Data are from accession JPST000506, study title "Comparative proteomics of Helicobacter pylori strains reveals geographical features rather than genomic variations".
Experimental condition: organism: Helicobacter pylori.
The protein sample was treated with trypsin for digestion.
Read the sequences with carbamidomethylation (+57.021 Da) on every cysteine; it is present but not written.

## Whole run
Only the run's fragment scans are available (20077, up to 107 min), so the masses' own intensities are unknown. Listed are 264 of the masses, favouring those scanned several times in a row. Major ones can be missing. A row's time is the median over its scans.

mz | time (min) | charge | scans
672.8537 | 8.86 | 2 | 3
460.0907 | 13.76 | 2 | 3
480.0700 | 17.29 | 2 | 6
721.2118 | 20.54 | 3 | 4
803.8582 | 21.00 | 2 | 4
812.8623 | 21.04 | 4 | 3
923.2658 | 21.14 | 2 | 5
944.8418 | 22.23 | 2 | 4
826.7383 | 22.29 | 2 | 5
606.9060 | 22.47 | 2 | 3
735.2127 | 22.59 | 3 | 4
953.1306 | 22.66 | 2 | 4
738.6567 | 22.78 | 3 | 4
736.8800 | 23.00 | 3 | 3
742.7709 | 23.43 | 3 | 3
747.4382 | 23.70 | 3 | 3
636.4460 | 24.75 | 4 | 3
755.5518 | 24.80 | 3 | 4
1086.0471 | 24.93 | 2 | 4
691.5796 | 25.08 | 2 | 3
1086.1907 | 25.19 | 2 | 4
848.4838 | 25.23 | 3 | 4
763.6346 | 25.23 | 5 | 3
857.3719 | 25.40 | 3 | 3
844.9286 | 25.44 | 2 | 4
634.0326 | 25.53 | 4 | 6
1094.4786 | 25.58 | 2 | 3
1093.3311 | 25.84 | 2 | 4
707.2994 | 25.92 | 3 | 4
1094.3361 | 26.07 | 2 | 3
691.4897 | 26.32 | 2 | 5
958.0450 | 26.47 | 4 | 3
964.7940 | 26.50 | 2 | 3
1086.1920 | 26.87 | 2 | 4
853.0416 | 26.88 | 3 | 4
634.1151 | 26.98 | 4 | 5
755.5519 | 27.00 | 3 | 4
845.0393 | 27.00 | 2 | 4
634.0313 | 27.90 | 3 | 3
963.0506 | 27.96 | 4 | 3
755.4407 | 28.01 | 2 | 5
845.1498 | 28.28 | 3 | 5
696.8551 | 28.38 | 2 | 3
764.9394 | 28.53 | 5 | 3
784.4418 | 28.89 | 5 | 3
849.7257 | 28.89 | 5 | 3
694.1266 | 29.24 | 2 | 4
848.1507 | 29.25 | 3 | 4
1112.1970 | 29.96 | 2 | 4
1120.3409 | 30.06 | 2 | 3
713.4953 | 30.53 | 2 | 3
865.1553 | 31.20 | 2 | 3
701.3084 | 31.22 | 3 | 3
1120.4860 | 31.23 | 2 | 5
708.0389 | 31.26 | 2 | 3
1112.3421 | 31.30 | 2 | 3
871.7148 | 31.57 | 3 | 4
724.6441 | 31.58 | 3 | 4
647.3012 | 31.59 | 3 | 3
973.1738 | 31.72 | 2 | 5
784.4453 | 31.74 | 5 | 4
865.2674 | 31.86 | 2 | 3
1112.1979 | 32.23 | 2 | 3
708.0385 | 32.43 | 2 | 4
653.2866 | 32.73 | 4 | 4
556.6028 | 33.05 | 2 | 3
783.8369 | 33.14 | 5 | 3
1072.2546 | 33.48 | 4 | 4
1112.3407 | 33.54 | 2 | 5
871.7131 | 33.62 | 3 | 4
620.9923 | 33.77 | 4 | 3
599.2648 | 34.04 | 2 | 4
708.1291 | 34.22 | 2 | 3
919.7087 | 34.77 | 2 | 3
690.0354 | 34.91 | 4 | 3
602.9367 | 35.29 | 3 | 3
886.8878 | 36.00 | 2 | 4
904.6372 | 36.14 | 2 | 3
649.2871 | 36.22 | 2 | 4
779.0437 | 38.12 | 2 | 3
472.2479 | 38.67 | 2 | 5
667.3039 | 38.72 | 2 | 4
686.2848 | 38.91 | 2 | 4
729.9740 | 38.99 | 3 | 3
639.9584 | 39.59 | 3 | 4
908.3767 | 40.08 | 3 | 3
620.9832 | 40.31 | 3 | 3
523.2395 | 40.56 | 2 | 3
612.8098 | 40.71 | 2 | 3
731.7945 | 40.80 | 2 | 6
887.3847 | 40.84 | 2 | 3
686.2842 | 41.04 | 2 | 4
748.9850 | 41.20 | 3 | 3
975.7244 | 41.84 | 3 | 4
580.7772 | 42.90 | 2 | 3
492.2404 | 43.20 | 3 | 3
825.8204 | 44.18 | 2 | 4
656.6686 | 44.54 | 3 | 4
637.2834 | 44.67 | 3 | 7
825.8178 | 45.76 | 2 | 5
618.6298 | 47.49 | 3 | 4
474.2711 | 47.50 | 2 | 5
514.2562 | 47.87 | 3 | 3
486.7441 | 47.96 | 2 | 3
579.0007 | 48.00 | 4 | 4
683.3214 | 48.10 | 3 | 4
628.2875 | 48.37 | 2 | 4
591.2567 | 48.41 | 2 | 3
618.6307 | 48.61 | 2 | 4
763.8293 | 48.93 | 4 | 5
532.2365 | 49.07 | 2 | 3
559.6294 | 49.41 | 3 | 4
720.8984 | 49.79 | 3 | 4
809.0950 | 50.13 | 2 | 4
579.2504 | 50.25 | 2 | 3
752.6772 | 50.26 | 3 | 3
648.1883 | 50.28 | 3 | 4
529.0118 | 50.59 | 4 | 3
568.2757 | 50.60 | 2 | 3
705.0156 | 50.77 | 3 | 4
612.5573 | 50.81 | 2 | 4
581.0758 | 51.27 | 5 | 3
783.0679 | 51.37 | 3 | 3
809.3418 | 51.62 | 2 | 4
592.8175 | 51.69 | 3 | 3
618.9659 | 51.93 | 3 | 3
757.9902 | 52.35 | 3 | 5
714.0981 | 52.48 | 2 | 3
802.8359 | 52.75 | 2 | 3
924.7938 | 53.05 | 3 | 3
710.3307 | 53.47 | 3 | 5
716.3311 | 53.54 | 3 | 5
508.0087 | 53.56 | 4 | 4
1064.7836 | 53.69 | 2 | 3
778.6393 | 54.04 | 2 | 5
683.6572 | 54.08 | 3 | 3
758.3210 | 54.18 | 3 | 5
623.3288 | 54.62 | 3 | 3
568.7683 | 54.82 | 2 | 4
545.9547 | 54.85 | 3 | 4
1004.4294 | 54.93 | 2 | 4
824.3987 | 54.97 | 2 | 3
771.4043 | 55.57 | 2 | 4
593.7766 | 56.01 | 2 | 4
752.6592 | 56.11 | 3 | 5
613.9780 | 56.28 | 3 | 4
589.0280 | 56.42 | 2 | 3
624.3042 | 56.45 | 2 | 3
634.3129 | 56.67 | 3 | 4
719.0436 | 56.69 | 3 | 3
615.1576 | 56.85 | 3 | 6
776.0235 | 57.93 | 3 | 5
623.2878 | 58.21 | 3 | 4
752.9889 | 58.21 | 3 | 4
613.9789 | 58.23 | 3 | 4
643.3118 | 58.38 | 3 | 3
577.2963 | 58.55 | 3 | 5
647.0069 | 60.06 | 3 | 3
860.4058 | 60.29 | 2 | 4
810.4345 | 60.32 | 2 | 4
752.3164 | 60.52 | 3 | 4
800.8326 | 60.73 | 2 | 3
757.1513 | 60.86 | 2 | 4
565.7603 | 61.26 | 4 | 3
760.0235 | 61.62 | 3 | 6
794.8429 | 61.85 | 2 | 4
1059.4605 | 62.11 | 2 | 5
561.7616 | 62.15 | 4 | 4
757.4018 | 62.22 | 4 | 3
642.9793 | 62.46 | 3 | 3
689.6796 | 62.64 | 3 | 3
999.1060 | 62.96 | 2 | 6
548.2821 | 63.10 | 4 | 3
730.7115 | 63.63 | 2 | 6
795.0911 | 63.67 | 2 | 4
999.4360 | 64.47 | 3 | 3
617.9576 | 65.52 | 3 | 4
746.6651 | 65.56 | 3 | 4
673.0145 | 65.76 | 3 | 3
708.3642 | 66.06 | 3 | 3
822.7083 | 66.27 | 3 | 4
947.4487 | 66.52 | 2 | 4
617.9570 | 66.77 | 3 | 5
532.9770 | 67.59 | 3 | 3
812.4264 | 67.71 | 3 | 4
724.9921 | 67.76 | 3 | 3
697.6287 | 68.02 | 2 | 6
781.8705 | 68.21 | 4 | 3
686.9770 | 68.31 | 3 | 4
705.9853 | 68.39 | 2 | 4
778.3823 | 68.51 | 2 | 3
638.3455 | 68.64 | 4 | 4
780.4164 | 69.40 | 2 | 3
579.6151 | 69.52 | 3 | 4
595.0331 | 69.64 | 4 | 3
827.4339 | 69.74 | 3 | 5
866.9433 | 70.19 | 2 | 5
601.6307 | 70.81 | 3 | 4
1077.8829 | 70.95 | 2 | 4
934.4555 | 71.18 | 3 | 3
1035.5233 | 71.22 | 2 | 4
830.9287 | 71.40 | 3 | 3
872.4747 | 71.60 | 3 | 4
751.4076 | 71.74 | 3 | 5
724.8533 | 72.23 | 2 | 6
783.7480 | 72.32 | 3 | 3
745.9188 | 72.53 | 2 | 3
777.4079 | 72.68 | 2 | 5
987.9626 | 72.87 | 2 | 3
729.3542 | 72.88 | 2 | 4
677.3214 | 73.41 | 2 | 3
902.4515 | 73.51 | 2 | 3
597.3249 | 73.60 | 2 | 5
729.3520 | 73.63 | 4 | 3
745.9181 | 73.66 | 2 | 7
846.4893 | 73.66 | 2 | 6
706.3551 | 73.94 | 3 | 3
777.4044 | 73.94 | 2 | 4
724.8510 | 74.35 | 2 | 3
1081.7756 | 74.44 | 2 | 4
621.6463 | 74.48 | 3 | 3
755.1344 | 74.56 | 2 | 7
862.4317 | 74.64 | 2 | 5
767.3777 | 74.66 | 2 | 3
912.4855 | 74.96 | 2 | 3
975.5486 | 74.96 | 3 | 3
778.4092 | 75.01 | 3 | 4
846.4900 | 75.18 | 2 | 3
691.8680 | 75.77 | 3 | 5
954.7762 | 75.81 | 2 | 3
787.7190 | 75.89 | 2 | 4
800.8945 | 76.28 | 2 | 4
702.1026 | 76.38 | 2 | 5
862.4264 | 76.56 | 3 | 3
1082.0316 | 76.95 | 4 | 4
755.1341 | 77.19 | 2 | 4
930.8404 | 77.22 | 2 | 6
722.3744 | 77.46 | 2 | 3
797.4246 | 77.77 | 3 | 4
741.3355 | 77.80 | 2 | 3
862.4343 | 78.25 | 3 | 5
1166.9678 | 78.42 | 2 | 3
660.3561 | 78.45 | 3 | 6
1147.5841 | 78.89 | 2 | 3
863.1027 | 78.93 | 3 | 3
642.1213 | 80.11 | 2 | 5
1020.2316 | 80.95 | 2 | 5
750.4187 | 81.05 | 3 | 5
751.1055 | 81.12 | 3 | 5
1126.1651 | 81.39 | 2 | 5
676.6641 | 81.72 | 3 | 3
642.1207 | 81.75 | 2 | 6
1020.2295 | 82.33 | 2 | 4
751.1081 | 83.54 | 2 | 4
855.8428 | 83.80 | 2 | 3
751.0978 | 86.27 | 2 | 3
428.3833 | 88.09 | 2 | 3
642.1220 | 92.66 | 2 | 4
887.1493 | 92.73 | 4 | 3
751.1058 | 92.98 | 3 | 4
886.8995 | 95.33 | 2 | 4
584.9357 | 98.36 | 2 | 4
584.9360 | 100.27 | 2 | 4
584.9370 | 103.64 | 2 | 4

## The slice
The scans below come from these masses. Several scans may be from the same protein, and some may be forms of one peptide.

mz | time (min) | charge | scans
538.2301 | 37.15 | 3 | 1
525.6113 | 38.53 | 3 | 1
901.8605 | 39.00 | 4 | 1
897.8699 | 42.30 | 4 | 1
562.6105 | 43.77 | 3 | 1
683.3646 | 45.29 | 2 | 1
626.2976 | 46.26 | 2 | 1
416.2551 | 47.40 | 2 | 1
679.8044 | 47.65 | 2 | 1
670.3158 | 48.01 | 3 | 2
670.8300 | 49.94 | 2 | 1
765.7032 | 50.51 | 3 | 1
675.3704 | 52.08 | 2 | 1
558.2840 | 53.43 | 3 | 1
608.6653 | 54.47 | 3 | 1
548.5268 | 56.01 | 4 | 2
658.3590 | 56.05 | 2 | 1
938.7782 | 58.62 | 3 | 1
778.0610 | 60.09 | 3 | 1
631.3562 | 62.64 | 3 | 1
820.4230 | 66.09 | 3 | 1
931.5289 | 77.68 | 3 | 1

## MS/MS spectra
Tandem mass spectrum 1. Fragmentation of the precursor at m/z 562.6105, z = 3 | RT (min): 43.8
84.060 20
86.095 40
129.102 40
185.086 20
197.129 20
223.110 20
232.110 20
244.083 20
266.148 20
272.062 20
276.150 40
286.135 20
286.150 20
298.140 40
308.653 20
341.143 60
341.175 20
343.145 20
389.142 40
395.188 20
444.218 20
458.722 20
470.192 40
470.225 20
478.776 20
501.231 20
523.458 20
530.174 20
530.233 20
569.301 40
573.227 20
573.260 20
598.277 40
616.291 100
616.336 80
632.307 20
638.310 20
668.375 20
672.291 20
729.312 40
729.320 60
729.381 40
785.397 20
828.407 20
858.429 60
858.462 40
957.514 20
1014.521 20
Peak identities:
ion	m/z
y5	616.291
y5++	308.653
y6 +I	729.381
y7 +E	858.429
y9 +GV	1014.521
b3 +ECV	389.142
b5 +PS	573.227
b6 +V	672.291
b7 +G	729.320
b8 +V	828.407
y1-H2O	129.102
y4-H2O	501.231
y5-H2O	598.277
int PNE	341.143
int PNEE	470.192
immonium L/I	86.095
Leading candidate: ECVPSVGVEIPNEEK
Match confidence: almost certain, 98%
Protein: a variant or close relative of Trigger factor (tig, P56420)

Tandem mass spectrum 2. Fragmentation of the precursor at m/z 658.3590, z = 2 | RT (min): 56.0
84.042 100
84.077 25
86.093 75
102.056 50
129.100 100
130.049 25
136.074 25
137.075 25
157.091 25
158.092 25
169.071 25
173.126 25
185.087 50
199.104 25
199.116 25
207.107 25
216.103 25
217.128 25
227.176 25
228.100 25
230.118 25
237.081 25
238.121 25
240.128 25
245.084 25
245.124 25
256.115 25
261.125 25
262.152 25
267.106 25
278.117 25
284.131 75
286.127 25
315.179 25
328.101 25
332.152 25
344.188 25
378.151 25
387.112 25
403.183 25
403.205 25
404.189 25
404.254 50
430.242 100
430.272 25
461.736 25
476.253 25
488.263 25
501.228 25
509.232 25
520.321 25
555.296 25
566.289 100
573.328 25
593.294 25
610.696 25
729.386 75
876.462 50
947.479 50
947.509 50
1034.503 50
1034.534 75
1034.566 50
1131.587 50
Peak identities:
ion	m/z
y3 +PWK	430.242
y6 +GLE	729.386
y7 +F	876.462
y8 +A	947.509
y9 +S	1034.534
y10 +P	1131.587
y10++	566.289
y2-H2O	315.179
y11-NH3++	593.294
immonium E	102.056
Leading candidate: LAPSAFGLEPWK
Match confidence: almost certain, 99%
Protein: NADPH flavin oxidoreductase (frxA, V5SJG5)

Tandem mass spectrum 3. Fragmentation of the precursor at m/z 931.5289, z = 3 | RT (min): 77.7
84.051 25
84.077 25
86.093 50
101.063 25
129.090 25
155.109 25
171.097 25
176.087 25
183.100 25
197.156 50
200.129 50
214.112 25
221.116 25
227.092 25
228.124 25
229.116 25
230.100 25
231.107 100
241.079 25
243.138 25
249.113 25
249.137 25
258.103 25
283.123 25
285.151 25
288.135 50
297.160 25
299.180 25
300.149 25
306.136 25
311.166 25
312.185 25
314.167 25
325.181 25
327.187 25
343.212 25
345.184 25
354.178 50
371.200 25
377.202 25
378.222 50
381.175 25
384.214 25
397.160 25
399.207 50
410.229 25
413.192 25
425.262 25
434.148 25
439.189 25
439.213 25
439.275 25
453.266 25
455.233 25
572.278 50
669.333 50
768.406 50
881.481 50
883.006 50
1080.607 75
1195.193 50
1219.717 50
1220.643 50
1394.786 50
Peak identities:
ion	m/z
y7	669.333
y9 +IV	881.481
y11 +AK	1080.607
b3-H2O	288.135
Leading candidate: FTGVGGQGVLLAGEILAEAKIVSGGYGTK
Match confidence: about even, 60%
Not ruled out: other [about even, 40%]
Protein: 2-oxoacid:acceptor oxidoreductase family protein (oorC, A0A0J8K0E3), if the peptide is right

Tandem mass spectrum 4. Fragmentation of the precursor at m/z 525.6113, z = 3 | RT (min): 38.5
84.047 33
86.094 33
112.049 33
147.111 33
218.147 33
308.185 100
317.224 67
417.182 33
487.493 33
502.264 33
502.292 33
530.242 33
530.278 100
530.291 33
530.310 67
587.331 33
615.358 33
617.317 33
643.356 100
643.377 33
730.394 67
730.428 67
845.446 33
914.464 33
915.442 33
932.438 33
Peak identities:
ion	m/z
y1 +K	147.111
y2 +A	218.147
y3 +V	317.224
y8	845.446
b4	530.278
b5 +I	643.356
b6 +S	730.394
y9-H2O	914.464
y9-NH3	915.442
immonium L/I	86.094
Leading candidate: MREIISDGNELVAK
Match confidence: highly likely, 90%
Protein: 2-oxoglutarate synthase subunit alpha (F7218_05775, A0A7K1P0Y5)

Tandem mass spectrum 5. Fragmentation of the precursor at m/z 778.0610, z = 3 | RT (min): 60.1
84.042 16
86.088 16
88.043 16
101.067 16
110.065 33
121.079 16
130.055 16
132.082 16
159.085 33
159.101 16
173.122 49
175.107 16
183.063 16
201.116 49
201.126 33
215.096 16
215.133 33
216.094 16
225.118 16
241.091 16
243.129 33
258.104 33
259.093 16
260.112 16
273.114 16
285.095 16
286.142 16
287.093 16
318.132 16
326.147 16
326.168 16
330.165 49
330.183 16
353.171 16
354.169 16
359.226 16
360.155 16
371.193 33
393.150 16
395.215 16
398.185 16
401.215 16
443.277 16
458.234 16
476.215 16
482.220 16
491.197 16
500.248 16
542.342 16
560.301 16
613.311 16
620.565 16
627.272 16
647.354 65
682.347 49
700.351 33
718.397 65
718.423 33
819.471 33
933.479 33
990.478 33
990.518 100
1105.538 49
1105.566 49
Peak identities:
ion	m/z
y6	647.354
y7 +A	718.397
y9 +NT	933.479
y10 +G	990.478
y11 +D	1105.538
b2 +SI	201.126
b3 +E	330.165
b6 +LQE	700.351
y8-H2O++	401.215
y9-H2O++	458.234
b6-H2O	682.347
int ASSN	360.155
int ELQ	371.193
Leading candidate: SIELQEIEVWDGNTASSNALR
Match confidence: highly likely, 90%
Protein: 2-oxoacid:ferredoxin oxidoreductase subunit alpha (RGC53_05220, A0A293SDE7)

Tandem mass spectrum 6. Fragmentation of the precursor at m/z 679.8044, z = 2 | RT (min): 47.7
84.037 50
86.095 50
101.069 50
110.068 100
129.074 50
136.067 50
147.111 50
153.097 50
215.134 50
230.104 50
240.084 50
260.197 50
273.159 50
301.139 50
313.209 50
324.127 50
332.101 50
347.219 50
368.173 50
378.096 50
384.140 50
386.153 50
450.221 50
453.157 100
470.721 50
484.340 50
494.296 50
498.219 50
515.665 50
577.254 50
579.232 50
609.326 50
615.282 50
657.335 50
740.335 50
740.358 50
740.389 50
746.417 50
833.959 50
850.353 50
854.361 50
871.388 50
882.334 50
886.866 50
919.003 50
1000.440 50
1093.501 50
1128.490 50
Peak identities:
ion	m/z
y1 +K	147.111
y2 +I	260.197
y4 +FS	494.296
y5 +D	609.326
y6 +M	740.358
y7 +M	871.388
y8 +E	1000.440
y9 +Q	1128.490
y10++ +T	615.282
y7-NH3	854.361
immonium L/I	86.095
immonium Q	101.069
Leading candidate: ETQEMMDFSIK
Match confidence: almost certain, 99%
Protein: NAD(P)-dependent alcohol dehydrogenase (HK440_06145, A0AAE7DUW1)

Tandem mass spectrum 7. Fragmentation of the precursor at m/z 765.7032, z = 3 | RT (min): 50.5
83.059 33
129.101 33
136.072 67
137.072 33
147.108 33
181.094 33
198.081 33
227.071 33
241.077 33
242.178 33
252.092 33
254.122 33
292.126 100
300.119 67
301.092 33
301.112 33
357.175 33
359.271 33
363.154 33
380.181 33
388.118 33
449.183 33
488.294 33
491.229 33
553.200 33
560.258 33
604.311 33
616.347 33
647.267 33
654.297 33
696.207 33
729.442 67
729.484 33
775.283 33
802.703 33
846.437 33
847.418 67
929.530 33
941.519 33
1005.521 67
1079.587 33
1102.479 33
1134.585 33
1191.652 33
Peak identities:
ion	m/z
y3 +VLK	359.271
y6 +IQE	729.442
y8 +EM(+15.99)	1005.521
y9 +E	1134.585
b2 +YQ	292.126
b4 +AQ	491.229
b5 +I	604.311
int QID	357.175
Leading candidate: YQAQIDQDAQEEM(+15.99)IQEVLK
Match confidence: highly likely, 90%
Protein: a variant or close relative of Trigger factor (tig, P56420)

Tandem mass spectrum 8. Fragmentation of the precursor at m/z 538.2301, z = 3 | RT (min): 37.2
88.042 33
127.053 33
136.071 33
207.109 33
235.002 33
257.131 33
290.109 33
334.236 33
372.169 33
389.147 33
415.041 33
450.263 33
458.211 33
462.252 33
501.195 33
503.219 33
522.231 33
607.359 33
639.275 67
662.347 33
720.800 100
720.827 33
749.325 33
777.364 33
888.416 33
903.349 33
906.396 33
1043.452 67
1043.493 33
Peak identities:
ion	m/z
y4	462.252
y6 +AE	662.347
y7 +D	777.364
y8 +E	906.396
y9 +H	1043.452
y9++	522.231
y11++ +SF	639.275
y12++ +Y	720.827
y13++ +G	749.325
Leading candidate: DGYSFHEDAESLDK
Match confidence: almost certain, 99%
Protein: Proline--tRNA ligase (proS, P56124)

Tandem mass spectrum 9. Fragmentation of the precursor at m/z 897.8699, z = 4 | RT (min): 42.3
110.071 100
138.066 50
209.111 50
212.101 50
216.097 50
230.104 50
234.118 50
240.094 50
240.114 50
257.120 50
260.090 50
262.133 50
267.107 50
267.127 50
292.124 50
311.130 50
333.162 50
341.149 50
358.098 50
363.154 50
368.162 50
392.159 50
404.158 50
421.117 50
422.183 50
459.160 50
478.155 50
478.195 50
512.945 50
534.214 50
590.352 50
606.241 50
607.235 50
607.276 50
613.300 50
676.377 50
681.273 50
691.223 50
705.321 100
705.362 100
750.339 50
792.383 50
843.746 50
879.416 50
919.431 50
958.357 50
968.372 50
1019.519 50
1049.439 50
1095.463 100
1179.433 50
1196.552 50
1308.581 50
Peak identities:
ion	m/z
y8	792.383
y9 +S	879.416
y11 +SE	1095.463
b2 +TN	216.097
b4 +FD	478.195
b5 +E	607.235
y21-H2O++	1049.439
b8-H2O	968.372
Leading candidate: TNFDEYESEETQTQMDSGGNETSESSDGSLADK
Match confidence: about even, 60%
Not ruled out: other [about even, 40%]
Protein: Cag pathogenicity island protein (HP0527, Q75XH1) (or a close relative), if the peptide is right

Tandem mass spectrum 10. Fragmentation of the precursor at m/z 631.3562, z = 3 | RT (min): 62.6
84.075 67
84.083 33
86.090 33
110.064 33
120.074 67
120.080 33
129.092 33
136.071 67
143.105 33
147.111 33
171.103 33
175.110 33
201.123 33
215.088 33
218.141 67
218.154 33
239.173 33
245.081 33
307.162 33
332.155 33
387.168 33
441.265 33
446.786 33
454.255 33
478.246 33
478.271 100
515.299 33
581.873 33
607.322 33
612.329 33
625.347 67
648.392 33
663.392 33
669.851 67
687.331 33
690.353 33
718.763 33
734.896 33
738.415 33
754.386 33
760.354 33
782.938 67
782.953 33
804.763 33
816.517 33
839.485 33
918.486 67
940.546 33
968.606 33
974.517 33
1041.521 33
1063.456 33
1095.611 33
Peak identities:
ion	m/z
y1 +K	147.111
y2 +A	218.154
y4 +PY	478.271
y6 +IF	738.415
y10++	612.329
y11++ +D	669.851
y13++ +LL	782.938
y14++ +I	839.485
b4	441.265
y2-NH3	201.123
prec-H2O+++	625.347
immonium F	120.080
Leading candidate: VDILLDKDEIIFPYAK
Match confidence: almost certain, 99%
Protein: 2-oxoacid:acceptor oxidoreductase family protein (oorC, A0A0J8K0E3)

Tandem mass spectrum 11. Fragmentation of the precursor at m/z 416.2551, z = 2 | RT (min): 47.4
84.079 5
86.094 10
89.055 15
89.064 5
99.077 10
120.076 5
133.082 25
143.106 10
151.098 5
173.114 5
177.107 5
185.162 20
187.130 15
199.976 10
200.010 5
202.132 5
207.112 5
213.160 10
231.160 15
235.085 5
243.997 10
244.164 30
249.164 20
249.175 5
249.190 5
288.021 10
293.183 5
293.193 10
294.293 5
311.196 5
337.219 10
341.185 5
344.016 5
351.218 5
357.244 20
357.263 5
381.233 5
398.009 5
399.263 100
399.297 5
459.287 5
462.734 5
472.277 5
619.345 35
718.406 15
Peak identities:
ion	m/z
y2 +PK	244.164
y3 +L	357.244
y4 +D	472.277
y5 +F	619.345
y6 +V	718.406
b2 +IV	213.160
a2	185.162
immonium L/I	86.094
Leading candidate: IVFDLPK
Match confidence: almost certain, 98%
Protein: Trigger factor (tig, P56420)

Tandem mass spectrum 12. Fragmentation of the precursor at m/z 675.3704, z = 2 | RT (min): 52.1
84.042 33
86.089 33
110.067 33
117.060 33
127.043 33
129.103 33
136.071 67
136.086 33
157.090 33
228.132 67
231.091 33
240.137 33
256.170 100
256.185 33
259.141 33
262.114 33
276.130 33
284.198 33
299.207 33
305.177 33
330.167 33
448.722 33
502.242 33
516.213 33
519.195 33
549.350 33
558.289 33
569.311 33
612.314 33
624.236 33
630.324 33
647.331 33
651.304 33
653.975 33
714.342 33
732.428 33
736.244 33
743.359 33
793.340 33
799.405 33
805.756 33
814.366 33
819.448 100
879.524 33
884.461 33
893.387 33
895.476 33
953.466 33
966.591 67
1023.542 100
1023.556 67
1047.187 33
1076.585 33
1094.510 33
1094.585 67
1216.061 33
Peak identities:
ion	m/z
y9	819.448
y11 +GF	1023.542
y12 +A	1094.585
b3 +VGV	256.170
y3-H2O	299.207
b11-H2O	884.461
a2	129.103
Leading candidate: VGVAGFGGLGSMAVK
Match confidence: about even, 60%
Not ruled out: other [about even, 40%]
Protein: NAD(P)-dependent alcohol dehydrogenase (HK440_06145, A0AAE7DUW1), if the peptide is right

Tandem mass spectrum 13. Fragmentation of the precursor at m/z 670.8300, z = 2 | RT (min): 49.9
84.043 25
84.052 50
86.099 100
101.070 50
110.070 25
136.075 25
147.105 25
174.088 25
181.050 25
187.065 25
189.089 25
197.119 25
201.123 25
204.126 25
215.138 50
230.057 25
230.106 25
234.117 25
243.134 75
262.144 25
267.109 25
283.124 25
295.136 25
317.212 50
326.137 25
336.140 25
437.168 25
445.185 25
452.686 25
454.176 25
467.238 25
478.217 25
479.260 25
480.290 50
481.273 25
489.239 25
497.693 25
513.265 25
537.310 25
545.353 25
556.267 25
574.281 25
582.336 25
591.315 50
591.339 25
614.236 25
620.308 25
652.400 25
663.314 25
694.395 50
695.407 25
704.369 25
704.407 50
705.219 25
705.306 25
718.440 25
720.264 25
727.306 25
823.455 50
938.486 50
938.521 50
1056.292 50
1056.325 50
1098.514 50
Peak identities:
ion	m/z
y4	478.217
y5 +L	591.315
y6 +I	704.407
y8 +SF	938.486
y9 +C	1098.514
b2 +EI	243.134
y5-NH3	574.281
a2	215.138
immonium E-H2O	84.043
immonium L/I	86.099
Leading candidate: EICSFILESSR
Match confidence: almost certain, 98%
Protein: Acyl-[acyl-carrier-protein]--UDP-N-acetylglucosamine O-acyltransferase (lpxA, O25927)

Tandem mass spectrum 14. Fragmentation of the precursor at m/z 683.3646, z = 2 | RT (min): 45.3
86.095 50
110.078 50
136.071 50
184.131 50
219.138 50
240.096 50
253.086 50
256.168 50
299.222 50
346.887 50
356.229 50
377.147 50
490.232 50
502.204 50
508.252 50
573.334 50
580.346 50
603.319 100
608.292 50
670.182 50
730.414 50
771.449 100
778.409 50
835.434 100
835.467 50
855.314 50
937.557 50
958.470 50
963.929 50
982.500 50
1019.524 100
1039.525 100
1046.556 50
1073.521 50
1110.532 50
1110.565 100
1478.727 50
Peak identities:
ion	m/z
y8	778.409
y9 +G	835.434
y10 +F	982.500
y11 +G	1039.525
y12 +A	1110.565
b3 +VGV	256.168
y12-CH4SO	1046.556
immonium L/I	86.095
Leading candidate: VGVAGFGGLGSM(+15.99)AVK
Match confidence: highly likely, 90%
Protein: NAD(P)-dependent alcohol dehydrogenase (HK440_06145, A0AAE7DUW1)

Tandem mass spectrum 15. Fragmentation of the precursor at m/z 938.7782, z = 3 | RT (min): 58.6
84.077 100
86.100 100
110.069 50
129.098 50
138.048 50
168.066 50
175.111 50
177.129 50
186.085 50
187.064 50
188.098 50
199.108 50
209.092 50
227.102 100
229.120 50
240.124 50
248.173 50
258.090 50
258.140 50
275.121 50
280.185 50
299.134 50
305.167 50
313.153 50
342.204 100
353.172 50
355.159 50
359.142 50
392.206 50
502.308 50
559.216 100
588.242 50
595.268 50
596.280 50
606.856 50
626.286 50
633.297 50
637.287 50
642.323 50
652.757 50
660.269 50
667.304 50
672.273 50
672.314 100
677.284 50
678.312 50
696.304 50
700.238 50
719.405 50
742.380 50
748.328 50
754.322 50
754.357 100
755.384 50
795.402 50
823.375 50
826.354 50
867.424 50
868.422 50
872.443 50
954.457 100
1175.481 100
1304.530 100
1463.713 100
Peak identities:
ion	m/z
y4	392.206
y6 +SM(+15.99)	626.286
y8 +GA	754.357
y9 +L	867.424
y10 +S	954.457
b5	559.216
b10	1175.481
b10++	588.242
b11 +E	1304.530
b11++	652.757
y4-NH3++	188.098
immonium L/I	86.100
immonium H	110.069
y9 13C	868.422
Leading candidate: CGGHFIQMEDEISGISVSLGASM(+15.99)SGTK
Match confidence: highly likely, 90%
Protein: 2-oxoglutarate synthase subunit alpha (F7218_05775, A0A7K1P0Y5)

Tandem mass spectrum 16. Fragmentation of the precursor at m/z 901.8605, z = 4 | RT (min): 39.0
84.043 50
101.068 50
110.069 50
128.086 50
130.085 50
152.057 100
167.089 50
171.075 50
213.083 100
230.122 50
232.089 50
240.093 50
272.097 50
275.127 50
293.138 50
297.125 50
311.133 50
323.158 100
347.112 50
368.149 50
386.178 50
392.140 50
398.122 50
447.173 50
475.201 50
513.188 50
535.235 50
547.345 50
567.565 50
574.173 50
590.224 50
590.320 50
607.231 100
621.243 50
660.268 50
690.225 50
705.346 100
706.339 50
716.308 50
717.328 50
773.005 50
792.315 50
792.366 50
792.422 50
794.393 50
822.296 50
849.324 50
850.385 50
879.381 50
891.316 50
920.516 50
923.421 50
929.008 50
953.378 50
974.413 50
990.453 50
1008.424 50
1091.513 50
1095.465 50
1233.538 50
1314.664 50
Peak identities:
ion	m/z
y3++ +ADK	167.089
y6 +GSL	590.320
y7 +D	705.346
y8 +S	792.366
y9 +S	879.381
y10 +E	1008.424
y11 +S	1095.465
b5	607.231
y1-NH3	130.085
y10-H2O	990.453
immonium E-H2O	84.043
Leading candidate: TNFDEYESEETQTQM(+15.99)DSGGNETSESSDGSLADK
Match confidence: about even, 60%
Not ruled out: other [about even, 40%]
Protein: Cag pathogenicity island protein (HP0527, Q75XH1) (or a close relative), if the peptide is right

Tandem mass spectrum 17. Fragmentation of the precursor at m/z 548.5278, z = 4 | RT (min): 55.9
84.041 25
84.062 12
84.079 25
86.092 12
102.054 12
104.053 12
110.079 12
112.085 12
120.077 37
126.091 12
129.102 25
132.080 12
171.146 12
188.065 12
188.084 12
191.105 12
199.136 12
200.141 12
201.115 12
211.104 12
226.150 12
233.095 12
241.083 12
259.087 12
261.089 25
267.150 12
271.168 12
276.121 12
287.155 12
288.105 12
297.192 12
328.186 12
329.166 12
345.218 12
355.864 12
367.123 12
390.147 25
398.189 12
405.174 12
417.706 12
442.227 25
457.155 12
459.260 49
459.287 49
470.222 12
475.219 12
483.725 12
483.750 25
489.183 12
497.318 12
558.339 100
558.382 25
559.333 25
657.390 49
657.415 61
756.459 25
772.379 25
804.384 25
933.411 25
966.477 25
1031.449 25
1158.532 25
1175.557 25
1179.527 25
Peak identities:
ion	m/z
y3 +IGR	345.218
y4 +N	459.260
y5 +V	558.339
y6 +V	657.415
y7 +V	756.459
b2 +ME	261.089
b8	1031.449
a2	233.095
int EVV	328.186
int EFQ	405.174
immonium E	102.054
immonium M	104.053
immonium R-NH3	112.085
Leading candidate: MEEINREEFQEVVVNIGR
Match confidence: highly likely, 90%
Protein: Small ribosomal subunit protein uS5 (rpsE, P66572)

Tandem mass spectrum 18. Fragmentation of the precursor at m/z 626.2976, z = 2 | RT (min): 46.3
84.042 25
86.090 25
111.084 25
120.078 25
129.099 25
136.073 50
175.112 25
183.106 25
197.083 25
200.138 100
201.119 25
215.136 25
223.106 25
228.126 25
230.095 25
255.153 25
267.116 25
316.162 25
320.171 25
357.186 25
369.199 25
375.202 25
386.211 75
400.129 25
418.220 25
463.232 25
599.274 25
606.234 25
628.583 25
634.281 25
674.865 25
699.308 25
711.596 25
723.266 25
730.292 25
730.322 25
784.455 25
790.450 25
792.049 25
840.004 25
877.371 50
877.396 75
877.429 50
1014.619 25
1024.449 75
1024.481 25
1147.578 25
Peak identities:
ion	m/z
y3 +PNR	386.211
y6 +NDD	730.322
y7 +F	877.371
y8 +F	1024.449
b3 +NLF	375.202
b3-H2O	357.186
a2	200.138
immonium F	120.078
Leading candidate: NLFFNDDPNR
Match confidence: highly likely, 90%
Protein: Cag pathogenicity island protein (HP0527, Q75XH1)

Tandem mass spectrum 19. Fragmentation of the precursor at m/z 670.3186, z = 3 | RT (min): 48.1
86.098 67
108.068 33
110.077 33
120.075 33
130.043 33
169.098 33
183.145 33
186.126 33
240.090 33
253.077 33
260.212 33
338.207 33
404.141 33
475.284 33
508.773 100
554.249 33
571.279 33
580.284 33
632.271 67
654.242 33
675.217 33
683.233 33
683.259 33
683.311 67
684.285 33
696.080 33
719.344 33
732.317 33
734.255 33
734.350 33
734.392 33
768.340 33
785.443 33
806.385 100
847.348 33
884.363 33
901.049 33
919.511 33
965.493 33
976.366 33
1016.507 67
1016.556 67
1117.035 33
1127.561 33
Peak identities:
ion	m/z
y4	475.284
y6 +DE	719.344
y7 +S	806.385
y9 +PL	1016.507
y9++	508.773
y10-H2O	1127.561
b6-H2O	554.249
b7-H2O	683.311
b7-NH3	684.285
b8-NH3	847.348
b9-NH3	976.366
immonium L/I	86.098
Leading candidate: DGANTLEYEPLSDESLQK
Match confidence: about even, 60%
Not ruled out: other [about even, 40%]
Protein: Flagellar M-ring protein (BB413_03765, A0A2A6XDU5), if the peptide is right

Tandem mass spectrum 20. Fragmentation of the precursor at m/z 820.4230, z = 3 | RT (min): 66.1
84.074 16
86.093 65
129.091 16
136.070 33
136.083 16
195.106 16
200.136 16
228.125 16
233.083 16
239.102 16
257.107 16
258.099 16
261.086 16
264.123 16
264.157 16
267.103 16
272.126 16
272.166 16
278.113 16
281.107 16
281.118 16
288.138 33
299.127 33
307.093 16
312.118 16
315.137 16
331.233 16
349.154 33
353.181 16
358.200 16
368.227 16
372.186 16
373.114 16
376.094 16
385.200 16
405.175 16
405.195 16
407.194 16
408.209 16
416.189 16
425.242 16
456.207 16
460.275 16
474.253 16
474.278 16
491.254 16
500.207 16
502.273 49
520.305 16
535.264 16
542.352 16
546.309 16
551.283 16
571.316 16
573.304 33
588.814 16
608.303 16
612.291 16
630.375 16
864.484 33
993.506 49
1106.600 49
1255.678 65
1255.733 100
Peak identities:
ion	m/z
y3 +LAK	331.233
y4 +E	460.275
y8	993.506
b4	407.194
y5-NH3	571.316
b3-H2O	288.138
b5-H2O	502.273
b6-H2O	573.304
Leading candidate: ASFTLAGGGSGVAYNIEEFQELAK
Match confidence: about even, 60%
Not ruled out: other [about even, 40%]
Protein: Carbamoyl phosphate synthase large chain (carB, O25577), if the peptide is right

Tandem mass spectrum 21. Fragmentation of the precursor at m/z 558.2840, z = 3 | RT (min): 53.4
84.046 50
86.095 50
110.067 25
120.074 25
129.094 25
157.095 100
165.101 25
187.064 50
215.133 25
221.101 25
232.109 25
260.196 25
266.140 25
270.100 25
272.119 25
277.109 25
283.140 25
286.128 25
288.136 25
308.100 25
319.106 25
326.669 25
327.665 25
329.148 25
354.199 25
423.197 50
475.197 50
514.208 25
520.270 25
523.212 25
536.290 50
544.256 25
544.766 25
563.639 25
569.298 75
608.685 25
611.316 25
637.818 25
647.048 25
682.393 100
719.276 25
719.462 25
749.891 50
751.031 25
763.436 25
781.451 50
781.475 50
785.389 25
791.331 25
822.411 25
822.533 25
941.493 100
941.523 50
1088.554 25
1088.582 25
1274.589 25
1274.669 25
Peak identities:
ion	m/z
y2 +IK	260.196
y5 +GDH	569.298
y6 +I	682.393
y7 +V	781.451
y8 +C	941.493
y9 +F	1088.554
y11++ +GE	637.818
b2 +GV	157.095
y7-H2O	763.436
int IGDH	423.197
immonium L/I	86.095
Leading candidate: GVEIGEFCVIGDHIK
Match confidence: almost certain, 99%
Protein: a variant or close relative of Acyl-[acyl-carrier-protein]--UDP-N-acetylglucosamine O-acyltransferase (lpxA, O25927)

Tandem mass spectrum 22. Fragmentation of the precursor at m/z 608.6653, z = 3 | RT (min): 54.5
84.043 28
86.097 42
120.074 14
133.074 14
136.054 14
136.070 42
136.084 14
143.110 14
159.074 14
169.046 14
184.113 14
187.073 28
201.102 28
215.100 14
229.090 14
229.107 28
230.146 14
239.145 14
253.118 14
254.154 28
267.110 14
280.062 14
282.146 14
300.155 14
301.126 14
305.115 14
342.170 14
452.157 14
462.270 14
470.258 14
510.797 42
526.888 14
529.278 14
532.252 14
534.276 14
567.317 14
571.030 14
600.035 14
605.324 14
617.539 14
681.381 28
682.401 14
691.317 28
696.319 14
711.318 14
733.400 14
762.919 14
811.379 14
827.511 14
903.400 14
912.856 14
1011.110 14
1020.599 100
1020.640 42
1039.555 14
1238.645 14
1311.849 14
Peak identities:
ion	m/z
y9++	462.270
y10 +P	1020.599
y10++	510.797
y13++ +PMI	681.381
y14++ +Y	762.919
b2 +EG	187.073
b3 +I	300.155
b6 +YPM	691.317
b3-H2O	282.146
a2	159.074
immonium L/I	86.097
Leading candidate: EGIYPMIPGHEIAGVIK
Match confidence: highly likely, 90%
Protein: NAD(P)-dependent alcohol dehydrogenase (HK440_06145, A0AAE7DUW1)

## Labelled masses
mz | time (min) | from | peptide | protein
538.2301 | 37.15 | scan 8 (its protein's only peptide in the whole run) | DGYSFHEDAESLDK | proS (rests on one peptide)
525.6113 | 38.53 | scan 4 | MREIISDGNELVAK | 2-oxoglutarate synthase subunit alpha (A0A7K1P0Y5)
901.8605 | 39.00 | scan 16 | TNFDEYESEETQTQM(+15.99)DSGGNETSESSDGSLADK (uncertain) | Cag pathogenicity island protein (Q75XH1) (or a close relative), if the peptide is right
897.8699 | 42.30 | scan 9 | TNFDEYESEETQTQMDSGGNETSESSDGSLADK (uncertain) | Cag pathogenicity island protein (Q75XH1) (or a close relative), if the peptide is right
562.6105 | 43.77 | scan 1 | ECVPSVGVEIPNEEK | a variant or close relative of tig
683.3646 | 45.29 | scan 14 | VGVAGFGGLGSM(+15.99)AVK | NAD(P)-dependent alcohol dehydrogenase (A0AAE7DUW1)
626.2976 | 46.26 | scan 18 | NLFFNDDPNR | Cag pathogenicity island protein (Q75XH1)
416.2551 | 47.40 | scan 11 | IVFDLPK | tig
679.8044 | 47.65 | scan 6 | ETQEMMDFSIK | NAD(P)-dependent alcohol dehydrogenase (A0AAE7DUW1)
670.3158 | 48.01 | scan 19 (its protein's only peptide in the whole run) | DGANTLEYEPLSDESLQK (uncertain) | Flagellar M-ring protein (A0A2A6XDU5), if the peptide is right (rests on one peptide)
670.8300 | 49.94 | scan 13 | EICSFILESSR | lpxA
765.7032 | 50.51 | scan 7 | YQAQIDQDAQEEM(+15.99)IQEVLK | a variant or close relative of tig
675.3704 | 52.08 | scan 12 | VGVAGFGGLGSMAVK (uncertain) | NAD(P)-dependent alcohol dehydrogenase (A0AAE7DUW1), if the peptide is right
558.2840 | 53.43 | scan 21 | GVEIGEFCVIGDHIK | a variant or close relative of lpxA
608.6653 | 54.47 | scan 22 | EGIYPMIPGHEIAGVIK | NAD(P)-dependent alcohol dehydrogenase (A0AAE7DUW1)
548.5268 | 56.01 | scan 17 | MEEINREEFQEVVVNIGR | rpsE
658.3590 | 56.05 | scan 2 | LAPSAFGLEPWK | frxA
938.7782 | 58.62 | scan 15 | CGGHFIQMEDEISGISVSLGASM(+15.99)SGTK | 2-oxoglutarate synthase subunit alpha (A0A7K1P0Y5)
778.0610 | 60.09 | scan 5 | SIELQEIEVWDGNTASSNALR | 2-oxoacid:ferredoxin oxidoreductase subunit alpha (A0A293SDE7)
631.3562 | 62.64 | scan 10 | VDILLDKDEIIFPYAK | oorC
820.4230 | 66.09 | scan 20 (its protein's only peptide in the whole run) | ASFTLAGGGSGVAYNIEEFQELAK (uncertain) | carB, if the peptide is right (rests on one peptide)
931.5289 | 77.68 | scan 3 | FTGVGGQGVLLAGEILAEAKIVSGGYGTK (uncertain) | oorC, if the peptide is right

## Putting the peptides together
- Scans 1, 7 and 11: 3 peptides of Trigger factor (tig, P56420) or of its close relatives.
- Scans 4 and 15: 2 peptides of 2-oxoglutarate synthase subunit alpha (F7218_05775, A0A7K1P0Y5). These scans cover residues 1-14 and 46-72 of its 375 residues.
- Scans 6, 14 and 22: 3 peptides of NAD(P)-dependent alcohol dehydrogenase (HK440_06145, A0AAE7DUW1). These scans cover residues 55-71, 180-194 and 298-308 of its 348 residues. Scan 12 may belong here too.
- Scans 13 and 21: 2 peptides of Acyl-[acyl-carrier-protein]--UDP-N-acetylglucosamine O-acyltransferase (lpxA, O25927) or of its close relatives.